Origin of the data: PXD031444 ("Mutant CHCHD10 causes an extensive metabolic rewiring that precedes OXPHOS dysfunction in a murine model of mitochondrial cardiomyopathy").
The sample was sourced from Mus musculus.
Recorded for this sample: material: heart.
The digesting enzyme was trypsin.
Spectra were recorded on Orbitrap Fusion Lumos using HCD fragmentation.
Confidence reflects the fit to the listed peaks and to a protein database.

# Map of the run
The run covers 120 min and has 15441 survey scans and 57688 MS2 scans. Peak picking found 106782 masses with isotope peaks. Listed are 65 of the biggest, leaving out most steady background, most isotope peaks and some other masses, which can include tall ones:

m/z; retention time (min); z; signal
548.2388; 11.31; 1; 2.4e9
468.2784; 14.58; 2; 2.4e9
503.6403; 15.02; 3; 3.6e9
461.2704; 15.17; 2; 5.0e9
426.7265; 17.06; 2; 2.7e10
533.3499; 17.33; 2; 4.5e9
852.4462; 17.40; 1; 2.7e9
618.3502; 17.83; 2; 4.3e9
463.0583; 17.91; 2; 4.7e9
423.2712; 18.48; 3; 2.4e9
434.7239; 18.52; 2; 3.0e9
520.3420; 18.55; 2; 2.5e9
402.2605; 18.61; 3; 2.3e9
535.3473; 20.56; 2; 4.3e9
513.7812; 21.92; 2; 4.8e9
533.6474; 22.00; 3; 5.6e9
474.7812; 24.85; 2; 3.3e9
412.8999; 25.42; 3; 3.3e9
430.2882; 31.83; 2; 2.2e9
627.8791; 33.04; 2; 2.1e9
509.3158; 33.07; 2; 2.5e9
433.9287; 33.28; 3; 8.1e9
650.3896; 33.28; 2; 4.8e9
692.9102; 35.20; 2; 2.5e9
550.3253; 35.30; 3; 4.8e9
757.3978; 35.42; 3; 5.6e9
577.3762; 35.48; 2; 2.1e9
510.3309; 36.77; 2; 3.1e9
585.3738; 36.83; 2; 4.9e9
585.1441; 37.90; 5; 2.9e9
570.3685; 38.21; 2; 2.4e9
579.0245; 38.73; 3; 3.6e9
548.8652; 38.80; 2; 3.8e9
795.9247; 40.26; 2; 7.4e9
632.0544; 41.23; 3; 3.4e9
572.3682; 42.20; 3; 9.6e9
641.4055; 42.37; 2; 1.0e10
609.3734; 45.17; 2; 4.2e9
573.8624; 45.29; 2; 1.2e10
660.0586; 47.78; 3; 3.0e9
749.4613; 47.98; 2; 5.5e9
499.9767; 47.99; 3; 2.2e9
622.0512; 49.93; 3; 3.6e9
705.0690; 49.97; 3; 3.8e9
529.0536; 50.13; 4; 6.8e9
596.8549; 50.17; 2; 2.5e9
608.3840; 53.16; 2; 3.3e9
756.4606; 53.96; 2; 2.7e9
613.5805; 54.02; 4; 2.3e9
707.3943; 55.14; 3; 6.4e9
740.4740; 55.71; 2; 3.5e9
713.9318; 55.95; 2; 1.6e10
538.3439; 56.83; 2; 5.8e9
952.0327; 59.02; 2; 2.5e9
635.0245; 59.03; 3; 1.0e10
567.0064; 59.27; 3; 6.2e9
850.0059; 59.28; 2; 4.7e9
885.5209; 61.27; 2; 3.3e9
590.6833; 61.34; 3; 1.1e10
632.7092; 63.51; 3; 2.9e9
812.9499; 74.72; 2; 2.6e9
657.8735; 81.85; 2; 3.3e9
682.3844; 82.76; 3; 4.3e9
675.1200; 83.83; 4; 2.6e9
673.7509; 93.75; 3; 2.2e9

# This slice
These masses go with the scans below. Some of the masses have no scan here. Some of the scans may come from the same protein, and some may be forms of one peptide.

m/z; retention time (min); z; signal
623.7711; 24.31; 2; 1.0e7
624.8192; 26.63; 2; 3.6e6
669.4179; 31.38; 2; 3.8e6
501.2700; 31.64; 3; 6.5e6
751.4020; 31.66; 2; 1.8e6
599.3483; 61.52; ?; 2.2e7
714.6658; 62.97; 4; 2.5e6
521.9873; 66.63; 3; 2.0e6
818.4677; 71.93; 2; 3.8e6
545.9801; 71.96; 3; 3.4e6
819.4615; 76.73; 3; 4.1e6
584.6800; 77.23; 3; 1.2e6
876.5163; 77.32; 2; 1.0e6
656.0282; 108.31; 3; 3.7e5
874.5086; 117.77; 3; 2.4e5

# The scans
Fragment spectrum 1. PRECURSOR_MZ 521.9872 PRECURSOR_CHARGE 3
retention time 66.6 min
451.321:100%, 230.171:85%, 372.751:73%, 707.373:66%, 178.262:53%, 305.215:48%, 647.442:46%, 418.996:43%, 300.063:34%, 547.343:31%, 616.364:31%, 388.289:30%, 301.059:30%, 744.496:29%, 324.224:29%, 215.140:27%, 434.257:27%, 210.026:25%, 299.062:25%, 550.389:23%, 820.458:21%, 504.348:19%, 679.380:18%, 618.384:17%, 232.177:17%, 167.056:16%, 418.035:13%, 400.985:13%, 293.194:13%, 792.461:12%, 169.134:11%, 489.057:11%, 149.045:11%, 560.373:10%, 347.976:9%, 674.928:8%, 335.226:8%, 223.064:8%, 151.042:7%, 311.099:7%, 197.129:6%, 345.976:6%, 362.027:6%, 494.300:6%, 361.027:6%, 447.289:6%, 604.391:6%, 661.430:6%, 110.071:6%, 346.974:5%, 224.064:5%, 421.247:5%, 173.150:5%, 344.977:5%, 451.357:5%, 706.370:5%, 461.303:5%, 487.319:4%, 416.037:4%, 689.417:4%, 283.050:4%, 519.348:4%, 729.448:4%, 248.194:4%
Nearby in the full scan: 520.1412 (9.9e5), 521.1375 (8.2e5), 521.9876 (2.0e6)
Match: [+304.2071]-ELC[+57.0215]LPPVK[+304.2071]
Certainty: 0.99
From: Iron-sulfur cluster assembly enzyme ISCU (Iscu, Q9D7P6)
Peaks accounted for: 451.32 y1+, 550.39 y2+, 647.44 y3+, 324.22 y3++, 744.50 y4+, 372.75 y4++, 434.26 b1+, 547.34 b2+, 707.37 b3+, 820.46 b4+, 519.35 a2+, 679.38 a3+, 792.46 a4+, 305.22 whole tag

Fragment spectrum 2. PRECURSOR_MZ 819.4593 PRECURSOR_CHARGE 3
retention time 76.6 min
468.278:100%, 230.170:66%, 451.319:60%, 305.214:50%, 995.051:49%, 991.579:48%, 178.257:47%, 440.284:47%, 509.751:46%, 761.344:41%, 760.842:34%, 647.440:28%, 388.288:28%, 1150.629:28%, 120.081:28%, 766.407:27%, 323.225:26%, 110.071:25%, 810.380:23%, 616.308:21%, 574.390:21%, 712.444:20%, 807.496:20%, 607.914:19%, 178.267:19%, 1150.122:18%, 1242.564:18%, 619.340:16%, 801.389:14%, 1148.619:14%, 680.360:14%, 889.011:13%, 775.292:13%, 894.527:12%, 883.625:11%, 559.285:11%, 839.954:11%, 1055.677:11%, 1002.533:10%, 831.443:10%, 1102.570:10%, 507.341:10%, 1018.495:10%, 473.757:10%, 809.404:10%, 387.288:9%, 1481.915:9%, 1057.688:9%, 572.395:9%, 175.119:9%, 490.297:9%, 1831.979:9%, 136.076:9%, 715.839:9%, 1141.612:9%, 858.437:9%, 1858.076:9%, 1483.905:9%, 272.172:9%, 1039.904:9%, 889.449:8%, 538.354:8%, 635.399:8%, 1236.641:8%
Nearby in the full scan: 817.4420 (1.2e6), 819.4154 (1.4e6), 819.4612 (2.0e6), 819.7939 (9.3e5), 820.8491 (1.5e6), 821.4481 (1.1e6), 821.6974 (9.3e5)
Match: [+304.2071]-YPDENGFDAFLK[+304.2071]K[+304.2071]
Certainty: 0.99
From: Nardilysin (Nrdc, Q8BHG1)
Peaks accounted for: 451.32 y1+, 883.63 y2+, 572.40 y4++, 607.91 y5++, 889.01 y10++, 995.05 y12++, 468.28 b1+, 680.36 b3+, 809.40 b4+, 1242.56 b8+, 440.28 a1+, 120.08 immonium F, 136.08 immonium Y, 305.21 whole tag

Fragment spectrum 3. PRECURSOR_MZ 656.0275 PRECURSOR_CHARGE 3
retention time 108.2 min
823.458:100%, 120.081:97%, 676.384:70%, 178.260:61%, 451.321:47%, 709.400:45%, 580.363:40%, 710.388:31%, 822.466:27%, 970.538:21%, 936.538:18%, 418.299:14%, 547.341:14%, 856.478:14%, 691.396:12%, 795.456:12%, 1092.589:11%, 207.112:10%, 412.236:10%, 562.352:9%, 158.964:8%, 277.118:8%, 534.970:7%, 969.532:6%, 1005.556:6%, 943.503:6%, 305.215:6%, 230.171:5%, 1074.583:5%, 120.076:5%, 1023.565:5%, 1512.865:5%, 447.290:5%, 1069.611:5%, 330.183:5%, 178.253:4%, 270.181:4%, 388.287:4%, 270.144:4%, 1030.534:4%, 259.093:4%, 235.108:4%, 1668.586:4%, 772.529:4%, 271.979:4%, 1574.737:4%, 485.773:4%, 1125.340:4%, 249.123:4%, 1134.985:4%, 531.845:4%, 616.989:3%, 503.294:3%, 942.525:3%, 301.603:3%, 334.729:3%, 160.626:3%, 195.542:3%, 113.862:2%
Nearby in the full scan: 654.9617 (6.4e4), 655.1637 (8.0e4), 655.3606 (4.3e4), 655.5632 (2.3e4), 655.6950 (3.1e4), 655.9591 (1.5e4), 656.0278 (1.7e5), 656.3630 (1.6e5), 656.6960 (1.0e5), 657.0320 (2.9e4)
Match: [+304.2071]-IEEFLSSFEEK[+304.2071]
Certainty: 0.99
From: Nardilysin (Nrdc, Q8BHG1)
Peaks accounted for: 451.32 y1+, 580.36 y2+, 709.40 y3+, 856.48 y4+, 943.50 y5+, 1030.53 y6+, 418.30 b1+, 547.34 b2+, 676.38 b3+, 823.46 b4+, 936.54 b5+, 1023.57 b6+, 562.35 y2-H2O+, 691.40 y3-H2O+, 1005.56 b6-H2O+, 1092.59 b7-H2O+, 795.46 a4+, 207.11 int SF-CO, 235.11 int SF, 249.12 int EF-CO, 259.09 int EE, 277.12 int EF, 120.08 immonium F, 305.22 whole tag

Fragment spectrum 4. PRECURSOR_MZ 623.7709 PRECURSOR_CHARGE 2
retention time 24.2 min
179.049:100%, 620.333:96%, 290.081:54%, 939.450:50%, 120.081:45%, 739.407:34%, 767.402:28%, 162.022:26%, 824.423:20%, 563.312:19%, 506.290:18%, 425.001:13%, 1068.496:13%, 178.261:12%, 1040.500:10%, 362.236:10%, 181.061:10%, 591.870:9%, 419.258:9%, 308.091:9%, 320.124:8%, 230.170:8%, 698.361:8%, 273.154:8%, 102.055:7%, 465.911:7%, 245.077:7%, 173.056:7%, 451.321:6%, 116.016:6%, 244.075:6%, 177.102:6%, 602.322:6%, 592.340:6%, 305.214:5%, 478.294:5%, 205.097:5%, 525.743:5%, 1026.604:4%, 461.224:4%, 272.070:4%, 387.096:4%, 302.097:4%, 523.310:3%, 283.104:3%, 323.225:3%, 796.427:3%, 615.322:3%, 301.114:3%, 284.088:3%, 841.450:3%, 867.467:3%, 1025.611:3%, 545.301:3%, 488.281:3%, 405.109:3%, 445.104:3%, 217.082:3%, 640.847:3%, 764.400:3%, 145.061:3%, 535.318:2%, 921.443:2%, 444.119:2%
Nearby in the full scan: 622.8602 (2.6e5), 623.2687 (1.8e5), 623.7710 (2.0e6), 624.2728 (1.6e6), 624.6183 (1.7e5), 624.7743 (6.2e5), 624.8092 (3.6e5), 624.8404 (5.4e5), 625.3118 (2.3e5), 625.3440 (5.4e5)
Match: [+304.2071]-GGSGGFGDEC[+57.0215]
Certainty: 0.99
From: Basal cell adhesion molecule (Bcam, Q9R069)
Peaks accounted for: 179.05 y1+, 308.09 y2+, 362.24 b1+, 419.26 b2+, 506.29 b3+, 563.31 b4+, 620.33 b5+, 767.40 b6+, 824.42 b7+, 939.45 b8+, 1068.50 b9+, 290.08 y2-H2O+, 405.11 y3-H2O+, 488.28 b3-H2O+, 545.30 b4-H2O+, 602.32 b5-H2O+, 921.44 b8-H2O+, 478.29 a3+, 535.32 a4+, 592.34 a5+, 739.41 a6+, 796.43 a7+, 1040.50 a9+, 145.06 int GS, 173.06 int GD, 177.10 int GF-CO, 205.10 int GF, 217.08 int DE-CO, 245.08 int DE, 284.09 int GDE-H2O, 302.10 int GDE, 320.12 int FGD, 102.06 immonium E, 120.08 immonium F, 305.21 whole tag

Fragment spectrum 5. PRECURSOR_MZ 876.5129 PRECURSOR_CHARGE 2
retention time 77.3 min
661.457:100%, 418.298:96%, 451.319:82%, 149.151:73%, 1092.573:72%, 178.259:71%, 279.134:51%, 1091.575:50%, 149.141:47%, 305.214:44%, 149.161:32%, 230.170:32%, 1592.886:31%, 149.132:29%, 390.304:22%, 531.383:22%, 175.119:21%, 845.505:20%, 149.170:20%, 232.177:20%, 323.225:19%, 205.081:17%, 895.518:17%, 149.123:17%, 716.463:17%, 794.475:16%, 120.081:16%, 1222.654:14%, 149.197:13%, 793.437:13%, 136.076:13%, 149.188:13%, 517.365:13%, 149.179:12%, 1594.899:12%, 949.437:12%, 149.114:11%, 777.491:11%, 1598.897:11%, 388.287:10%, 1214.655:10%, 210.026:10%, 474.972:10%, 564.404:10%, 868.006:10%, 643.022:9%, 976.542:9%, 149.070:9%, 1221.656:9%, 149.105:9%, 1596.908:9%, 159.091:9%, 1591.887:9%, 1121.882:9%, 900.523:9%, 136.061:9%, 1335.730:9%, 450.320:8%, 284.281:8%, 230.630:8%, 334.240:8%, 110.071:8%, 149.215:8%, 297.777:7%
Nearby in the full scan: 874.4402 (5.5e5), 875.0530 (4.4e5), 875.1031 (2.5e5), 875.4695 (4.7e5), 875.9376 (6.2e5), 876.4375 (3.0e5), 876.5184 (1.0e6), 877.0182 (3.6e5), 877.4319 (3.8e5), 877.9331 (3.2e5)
Match: [+304.2071]-LLGQEMDPLK[+304.2071]
Certainty: 0.99
From: Kynurenine--oxoglutarate transaminase 1 (Kyat1, Q8BTY1)
Peaks accounted for: 451.32 y1+, 564.40 y2+, 661.46 y3+, 1221.66 y8+, 418.30 b1+, 531.38 b2+, 716.46 b4+, 845.51 b5+, 976.54 b6+, 1091.58 b7+, 390.30 a1+, 868.01 precursor-NH3++, 305.21 whole tag

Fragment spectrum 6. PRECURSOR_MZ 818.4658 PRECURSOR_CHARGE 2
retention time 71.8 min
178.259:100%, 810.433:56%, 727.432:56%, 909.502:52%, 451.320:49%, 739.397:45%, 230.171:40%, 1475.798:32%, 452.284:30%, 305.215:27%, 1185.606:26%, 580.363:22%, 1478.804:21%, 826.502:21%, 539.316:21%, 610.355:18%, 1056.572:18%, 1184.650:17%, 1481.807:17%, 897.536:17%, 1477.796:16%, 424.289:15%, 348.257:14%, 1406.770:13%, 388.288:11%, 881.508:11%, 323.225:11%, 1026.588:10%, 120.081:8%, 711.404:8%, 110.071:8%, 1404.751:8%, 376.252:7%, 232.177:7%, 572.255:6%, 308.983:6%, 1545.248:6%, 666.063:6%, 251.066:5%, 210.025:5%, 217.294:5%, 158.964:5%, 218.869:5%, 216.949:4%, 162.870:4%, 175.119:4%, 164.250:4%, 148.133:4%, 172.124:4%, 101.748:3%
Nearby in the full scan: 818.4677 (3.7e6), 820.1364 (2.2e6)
Match: [+304.2071]-FSAEAVFEK[+304.2071]
Certainty: 0.99
From: Exopolyphosphatase PRUNE1 (Prune1, Q8BIW1)
Peaks accounted for: 451.32 y1+, 580.36 y2+, 727.43 y3+, 826.50 y4+, 897.54 y5+, 1026.59 y6+, 1184.65 y8+, 452.28 b1+, 539.32 b2+, 610.36 b3+, 739.40 b4+, 810.43 b5+, 909.50 b6+, 1056.57 b7+, 1185.61 b8+, 424.29 a1+, 711.40 a4+, 881.51 a6+, 120.08 immonium F, 305.22 whole tag

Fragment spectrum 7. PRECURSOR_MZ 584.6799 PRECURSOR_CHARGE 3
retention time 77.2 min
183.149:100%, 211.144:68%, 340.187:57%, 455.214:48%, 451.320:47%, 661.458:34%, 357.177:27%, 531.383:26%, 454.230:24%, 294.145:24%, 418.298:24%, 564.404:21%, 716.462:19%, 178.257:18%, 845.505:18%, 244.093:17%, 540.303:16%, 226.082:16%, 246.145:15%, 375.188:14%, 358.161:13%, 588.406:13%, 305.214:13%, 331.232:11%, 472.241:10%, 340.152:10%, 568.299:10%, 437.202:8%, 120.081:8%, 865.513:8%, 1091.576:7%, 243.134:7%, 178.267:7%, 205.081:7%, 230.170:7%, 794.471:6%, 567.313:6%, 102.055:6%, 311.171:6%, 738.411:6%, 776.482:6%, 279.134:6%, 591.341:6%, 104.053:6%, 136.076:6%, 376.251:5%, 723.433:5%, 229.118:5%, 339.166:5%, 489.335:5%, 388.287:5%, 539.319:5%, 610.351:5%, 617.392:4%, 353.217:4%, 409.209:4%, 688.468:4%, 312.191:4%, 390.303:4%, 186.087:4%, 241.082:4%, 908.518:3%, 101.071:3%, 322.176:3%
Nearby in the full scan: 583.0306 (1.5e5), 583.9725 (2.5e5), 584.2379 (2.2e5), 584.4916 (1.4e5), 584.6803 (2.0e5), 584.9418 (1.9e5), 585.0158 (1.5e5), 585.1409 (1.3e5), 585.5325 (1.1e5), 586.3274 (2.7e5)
The same neutral mass as scan 5, in a different charge state and at about the same time. Shared peaks include scan 5's b1+, b2+, b4+, b5+, b7+, y1+, y2+ and y3+.
Match: [+304.2071]-LLGQEMDPLK[+304.2071]
Certainty: 0.99
From: Kynurenine--oxoglutarate transaminase 1 (Kyat1, Q8BTY1)
Peaks accounted for: 451.32 y1+, 564.40 y2+, 661.46 y3+, 331.23 y3++, 776.48 y4+, 418.30 b1+, 531.38 b2+, 588.41 b3+, 716.46 b4+, 845.51 b5+, 1091.58 b7+, 390.30 a1+, 688.47 a4+, 101.07 immonium Q, 102.06 immonium E, 104.05 immonium M, 305.21 whole tag

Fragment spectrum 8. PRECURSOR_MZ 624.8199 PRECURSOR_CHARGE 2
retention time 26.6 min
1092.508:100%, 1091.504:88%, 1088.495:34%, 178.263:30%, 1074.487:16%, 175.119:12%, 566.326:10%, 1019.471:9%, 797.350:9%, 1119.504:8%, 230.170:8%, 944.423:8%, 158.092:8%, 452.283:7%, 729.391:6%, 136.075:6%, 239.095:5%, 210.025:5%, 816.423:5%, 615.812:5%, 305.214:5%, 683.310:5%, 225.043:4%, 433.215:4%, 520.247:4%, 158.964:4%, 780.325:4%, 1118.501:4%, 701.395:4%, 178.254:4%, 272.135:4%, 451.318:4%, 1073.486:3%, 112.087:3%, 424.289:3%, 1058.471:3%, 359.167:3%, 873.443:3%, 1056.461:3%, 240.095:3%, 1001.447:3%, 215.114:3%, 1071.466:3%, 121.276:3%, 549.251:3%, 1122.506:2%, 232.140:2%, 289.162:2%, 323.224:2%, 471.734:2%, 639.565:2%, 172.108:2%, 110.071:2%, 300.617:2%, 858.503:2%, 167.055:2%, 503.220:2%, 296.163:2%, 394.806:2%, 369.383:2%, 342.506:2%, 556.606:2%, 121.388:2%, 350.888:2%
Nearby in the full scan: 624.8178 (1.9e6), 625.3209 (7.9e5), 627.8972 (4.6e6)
Match: [+304.2071]-FNYSGSGGR
Certainty: 0.99
From: Interleukin enhancer-binding factor 3 (Ilf3, Q9Z1X4)
Peaks accounted for: 175.12 y1+, 232.14 y2+, 289.16 y3+, 433.22 y5+, 520.25 y6+, 683.31 y7+, 797.35 y8+, 452.28 b1+, 566.33 b2+, 729.39 b3+, 816.42 b4+, 873.44 b5+, 158.09 y1-NH3+, 215.11 y2-NH3+, 272.14 y3-NH3+, 359.17 y4-NH3+, 503.22 y6-NH3+, 780.33 y8-NH3+, 424.29 a1+, 701.40 a3+, 615.81 precursor-H2O++, 112.09 immonium R-NH3, 136.08 immonium Y, 305.21 whole tag

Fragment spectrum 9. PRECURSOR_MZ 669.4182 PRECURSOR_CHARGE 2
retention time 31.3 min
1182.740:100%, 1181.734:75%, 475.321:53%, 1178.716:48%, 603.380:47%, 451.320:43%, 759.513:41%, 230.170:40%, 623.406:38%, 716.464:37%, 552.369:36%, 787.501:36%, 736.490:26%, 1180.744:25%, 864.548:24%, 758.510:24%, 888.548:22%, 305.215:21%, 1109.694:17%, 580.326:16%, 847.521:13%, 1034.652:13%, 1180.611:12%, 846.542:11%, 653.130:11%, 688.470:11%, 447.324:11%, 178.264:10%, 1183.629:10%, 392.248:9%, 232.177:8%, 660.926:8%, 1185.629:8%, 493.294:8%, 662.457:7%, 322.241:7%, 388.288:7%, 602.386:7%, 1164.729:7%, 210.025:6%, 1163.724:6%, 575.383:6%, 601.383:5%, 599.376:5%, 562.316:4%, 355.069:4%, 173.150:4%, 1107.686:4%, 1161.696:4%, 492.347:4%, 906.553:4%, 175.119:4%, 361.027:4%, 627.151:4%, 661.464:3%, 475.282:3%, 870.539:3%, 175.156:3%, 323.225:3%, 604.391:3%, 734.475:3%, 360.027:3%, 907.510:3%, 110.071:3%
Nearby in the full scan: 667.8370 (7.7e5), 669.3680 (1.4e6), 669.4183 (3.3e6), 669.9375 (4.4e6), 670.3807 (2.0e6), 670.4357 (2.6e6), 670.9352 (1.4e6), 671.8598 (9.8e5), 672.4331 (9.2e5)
Match: [+304.2071]-STSPPLK[+304.2071]
Certainty: 0.90
From: Exopolyphosphatase PRUNE1 (Prune1, Q8BIW1) (or a close relative)
Peaks accounted for: 451.32 y1+, 661.46 y3+, 758.51 y4+, 392.25 b1+, 493.29 b2+, 580.33 b3+, 475.28 b2-H2O+, 562.32 b3-H2O+, 305.22 whole tag

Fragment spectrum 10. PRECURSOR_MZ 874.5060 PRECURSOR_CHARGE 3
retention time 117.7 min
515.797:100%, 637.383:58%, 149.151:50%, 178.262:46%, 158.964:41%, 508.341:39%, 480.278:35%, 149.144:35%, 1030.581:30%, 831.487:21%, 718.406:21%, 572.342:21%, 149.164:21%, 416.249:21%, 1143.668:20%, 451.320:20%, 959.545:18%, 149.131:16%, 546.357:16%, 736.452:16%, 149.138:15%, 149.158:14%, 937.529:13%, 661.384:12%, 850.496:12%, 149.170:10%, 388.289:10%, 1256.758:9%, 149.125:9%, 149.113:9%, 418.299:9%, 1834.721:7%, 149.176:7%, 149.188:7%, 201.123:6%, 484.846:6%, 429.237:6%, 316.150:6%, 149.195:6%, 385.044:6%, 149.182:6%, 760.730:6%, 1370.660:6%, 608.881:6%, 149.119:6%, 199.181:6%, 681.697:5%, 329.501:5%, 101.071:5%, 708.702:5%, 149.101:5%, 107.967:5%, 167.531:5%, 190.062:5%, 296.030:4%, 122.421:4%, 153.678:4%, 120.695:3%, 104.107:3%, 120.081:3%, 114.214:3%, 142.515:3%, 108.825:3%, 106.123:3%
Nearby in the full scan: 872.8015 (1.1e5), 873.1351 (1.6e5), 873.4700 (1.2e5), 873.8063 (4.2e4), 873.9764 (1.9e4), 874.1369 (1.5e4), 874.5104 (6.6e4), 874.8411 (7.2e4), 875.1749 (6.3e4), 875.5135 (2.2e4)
Match: [+304.2071]-LQN[+0.9840]GLQALLISDLSNVEGK[+304.2071]
Certainty: 0.99
From: Nardilysin (Nrdc, Q8BHG1)
Peaks accounted for: 451.32 y1+, 508.34 y2+, 637.38 y3+, 736.45 y4+, 850.50 y5+, 937.53 y6+, 418.30 b1+, 546.36 b2+, 661.38 b3+, 718.41 b4+, 831.49 b5+, 959.55 b6+, 1030.58 b7+, 1143.67 b8+, 1256.76 b9+, 316.15 int ISD, 429.24 int LISD, 101.07 immonium Q

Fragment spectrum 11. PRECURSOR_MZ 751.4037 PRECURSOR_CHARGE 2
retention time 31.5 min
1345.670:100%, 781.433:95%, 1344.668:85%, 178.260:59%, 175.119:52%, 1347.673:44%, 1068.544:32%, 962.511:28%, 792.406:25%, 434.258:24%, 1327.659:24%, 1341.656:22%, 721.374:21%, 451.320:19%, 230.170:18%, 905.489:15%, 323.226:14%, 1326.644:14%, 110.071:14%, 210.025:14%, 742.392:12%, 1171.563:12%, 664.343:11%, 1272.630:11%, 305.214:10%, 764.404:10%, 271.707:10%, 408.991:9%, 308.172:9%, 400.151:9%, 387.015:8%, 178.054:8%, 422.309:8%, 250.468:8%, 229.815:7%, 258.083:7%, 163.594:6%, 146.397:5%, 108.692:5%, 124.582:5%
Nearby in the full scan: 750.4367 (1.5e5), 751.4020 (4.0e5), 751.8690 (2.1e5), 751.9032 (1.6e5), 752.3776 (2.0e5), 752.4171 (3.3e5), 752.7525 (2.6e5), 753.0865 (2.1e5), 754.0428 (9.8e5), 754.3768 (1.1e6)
Match: [+304.2071]-EATDAIGHLDR
Certainty: 0.99
From: Interleukin enhancer-binding factor 3 (Ilf3, Q9Z1X4)
Peaks accounted for: 175.12 y1+, 781.43 y7+, 1068.54 y10+, 434.26 b1+, 721.37 b4+, 792.41 b5+, 905.49 b6+, 962.51 b7+, 664.34 b10++, 764.40 y7-NH3+, 742.39 precursor-H2O++, 308.17 int IGH, 110.07 immonium H, 305.21 whole tag

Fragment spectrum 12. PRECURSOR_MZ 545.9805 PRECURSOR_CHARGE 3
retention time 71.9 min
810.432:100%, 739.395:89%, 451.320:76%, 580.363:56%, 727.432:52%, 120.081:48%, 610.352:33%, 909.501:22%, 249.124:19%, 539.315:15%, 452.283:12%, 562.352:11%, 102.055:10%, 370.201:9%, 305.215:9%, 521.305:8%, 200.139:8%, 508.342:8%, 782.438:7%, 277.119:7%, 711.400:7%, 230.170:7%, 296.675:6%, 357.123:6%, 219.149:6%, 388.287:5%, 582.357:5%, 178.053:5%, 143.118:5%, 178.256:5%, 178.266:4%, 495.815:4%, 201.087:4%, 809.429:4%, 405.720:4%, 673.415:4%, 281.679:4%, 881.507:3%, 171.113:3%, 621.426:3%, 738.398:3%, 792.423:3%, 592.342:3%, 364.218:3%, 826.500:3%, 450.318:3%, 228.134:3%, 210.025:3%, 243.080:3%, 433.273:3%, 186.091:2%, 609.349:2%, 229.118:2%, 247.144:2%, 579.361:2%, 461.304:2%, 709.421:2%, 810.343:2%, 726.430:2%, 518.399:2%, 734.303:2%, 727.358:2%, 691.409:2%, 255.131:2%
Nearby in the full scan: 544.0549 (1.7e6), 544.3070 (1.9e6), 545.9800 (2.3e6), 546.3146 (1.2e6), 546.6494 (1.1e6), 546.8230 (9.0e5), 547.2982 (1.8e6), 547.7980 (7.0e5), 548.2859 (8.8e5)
Same neutral mass as scan 6, in a different charge state and at about the same time. The peaks in common include that scan's b3+, b4+, b5+, b6+, y1+, y2+, y3+ and y4+.
Match: [+304.2071]-FSAEAVFEK[+304.2071]
Certainty: 0.99
From: Exopolyphosphatase PRUNE1 (Prune1, Q8BIW1)
Peaks accounted for: 451.32 y1+, 580.36 y2+, 727.43 y3+, 364.22 y3++, 826.50 y4+, 452.28 b1+, 539.32 b2+, 610.35 b3+, 739.40 b4+, 810.43 b5+, 909.50 b6+, 562.35 y2-H2O+, 281.68 y2-H2O++, 709.42 y3-H2O+, 521.31 b2-H2O+, 592.34 b3-H2O+, 792.42 b5-H2O+, 582.36 a3+, 711.40 a4+, 782.44 a5+, 881.51 a6+, 143.12 int AV-CO, 171.11 int AV, 201.09 int AE, 219.15 int VF-CO, 247.14 int VF, 249.12 int FE-CO, 277.12 int FE, 102.06 immonium E, 120.08 immonium F, 305.22 whole tag

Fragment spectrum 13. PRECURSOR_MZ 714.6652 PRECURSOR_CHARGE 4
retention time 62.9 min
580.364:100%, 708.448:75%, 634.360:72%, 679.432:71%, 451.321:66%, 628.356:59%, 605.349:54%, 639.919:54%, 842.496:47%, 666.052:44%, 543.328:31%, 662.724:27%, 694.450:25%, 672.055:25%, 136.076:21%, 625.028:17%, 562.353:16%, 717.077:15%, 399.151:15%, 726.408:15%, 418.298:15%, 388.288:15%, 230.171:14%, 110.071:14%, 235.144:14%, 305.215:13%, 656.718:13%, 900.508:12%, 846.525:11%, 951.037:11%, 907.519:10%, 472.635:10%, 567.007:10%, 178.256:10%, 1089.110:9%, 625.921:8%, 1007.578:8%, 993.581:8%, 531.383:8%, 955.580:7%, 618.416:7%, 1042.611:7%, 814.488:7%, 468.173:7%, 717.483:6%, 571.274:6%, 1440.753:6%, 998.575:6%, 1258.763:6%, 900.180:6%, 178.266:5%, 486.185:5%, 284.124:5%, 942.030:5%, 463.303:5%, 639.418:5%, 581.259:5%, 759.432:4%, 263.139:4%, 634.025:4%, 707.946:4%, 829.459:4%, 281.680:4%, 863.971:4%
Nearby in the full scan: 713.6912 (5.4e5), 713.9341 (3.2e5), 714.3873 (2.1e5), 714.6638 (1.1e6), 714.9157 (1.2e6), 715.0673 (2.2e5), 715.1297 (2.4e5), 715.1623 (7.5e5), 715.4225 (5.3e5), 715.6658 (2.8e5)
Match: [+304.2071]-ILSVEK[+304.2071]HPDADSLYVEK[+304.2071]
Certainty: 0.99
From: Tyrosine--tRNA ligase, cytoplasmic (Yars1, Q91WQ3)
Peaks accounted for: 451.32 y1+, 580.36 y2+, 679.43 y3+, 842.50 y4+, 955.58 y5+, 1042.61 y6+, 1440.75 y10+, 418.30 b1+, 531.38 b2+, 618.42 b3+, 717.48 b4+, 846.53 b5+, 639.92 b6++, 708.45 b7++, 472.64 b7+++, 814.49 b9++, 543.33 b9+++, 567.01 b10+++, 907.52 b11++, 605.35 b11+++, 951.04 b12++, 634.36 b12+++, 1007.58 b13++, 672.06 b13+++, 1089.11 b14++, 726.41 b14+++, 759.43 b15+++, 562.35 y2-H2O+, 281.68 y2-H2O++, 942.03 b12-H2O++, 998.58 b13-H2O++, 235.14 int YV-CO, 263.14 int YV, 284.12 int PDA, 399.15 int PDAD, 486.19 int PDADS, 110.07 immonium H, 136.08 immonium Y, 305.22 whole tag

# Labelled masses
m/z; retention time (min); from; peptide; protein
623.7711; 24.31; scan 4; [+304.2071]-GGSGGFGDEC[+57.0215]; Bcam
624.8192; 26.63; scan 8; [+304.2071]-FNYSGSGGR; Ilf3
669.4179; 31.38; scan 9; [+304.2071]-STSPPLK[+304.2071]; Prune1 (or a close relative)
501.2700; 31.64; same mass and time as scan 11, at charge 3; [+304.2071]-EATDAIGHLDR; Ilf3
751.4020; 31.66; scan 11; [+304.2071]-EATDAIGHLDR; Ilf3
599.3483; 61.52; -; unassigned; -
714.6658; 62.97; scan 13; [+304.2071]-ILSVEK[+304.2071]HPDADSLYVEK[+304.2071]; Yars1
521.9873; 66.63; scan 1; [+304.2071]-ELC[+57.0215]LPPVK[+304.2071]; Iscu
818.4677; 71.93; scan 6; [+304.2071]-FSAEAVFEK[+304.2071]; Prune1
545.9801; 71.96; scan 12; [+304.2071]-FSAEAVFEK[+304.2071]; Prune1
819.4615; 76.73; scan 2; [+304.2071]-YPDENGFDAFLK[+304.2071]K[+304.2071]; Nrdc
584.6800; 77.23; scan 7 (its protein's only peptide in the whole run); [+304.2071]-LLGQEMDPLK[+304.2071]; Kyat1 (rests on one peptide)
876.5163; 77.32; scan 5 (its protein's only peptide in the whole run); [+304.2071]-LLGQEMDPLK[+304.2071]; Kyat1 (rests on one peptide)
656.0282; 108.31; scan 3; [+304.2071]-IEEFLSSFEEK[+304.2071]; Nrdc
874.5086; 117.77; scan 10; [+304.2071]-LQN[+0.9840]GLQALLISDLSNVEGK[+304.2071]; Nrdc

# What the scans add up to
- Scans 2, 3 and 10: 3 peptides of Nardilysin (Nrdc, Q8BHG1). These scans cover residues 115-133, 257-269 and 1006-1016 of its 1161 residues.
- Scans 6, 9 and 12: 2 peptides of Exopolyphosphatase PRUNE1 (Prune1, Q8BIW1). These scans cover residues 319-325 and 429-437 of its 454 residues. 1 of the peptides could also come from a close relative.
- Scans 8 and 11: 2 peptides of Interleukin enhancer-binding factor 3 (Ilf3, Q9Z1X4). These scans cover residues 298-308 and 809-817 of its 898 residues.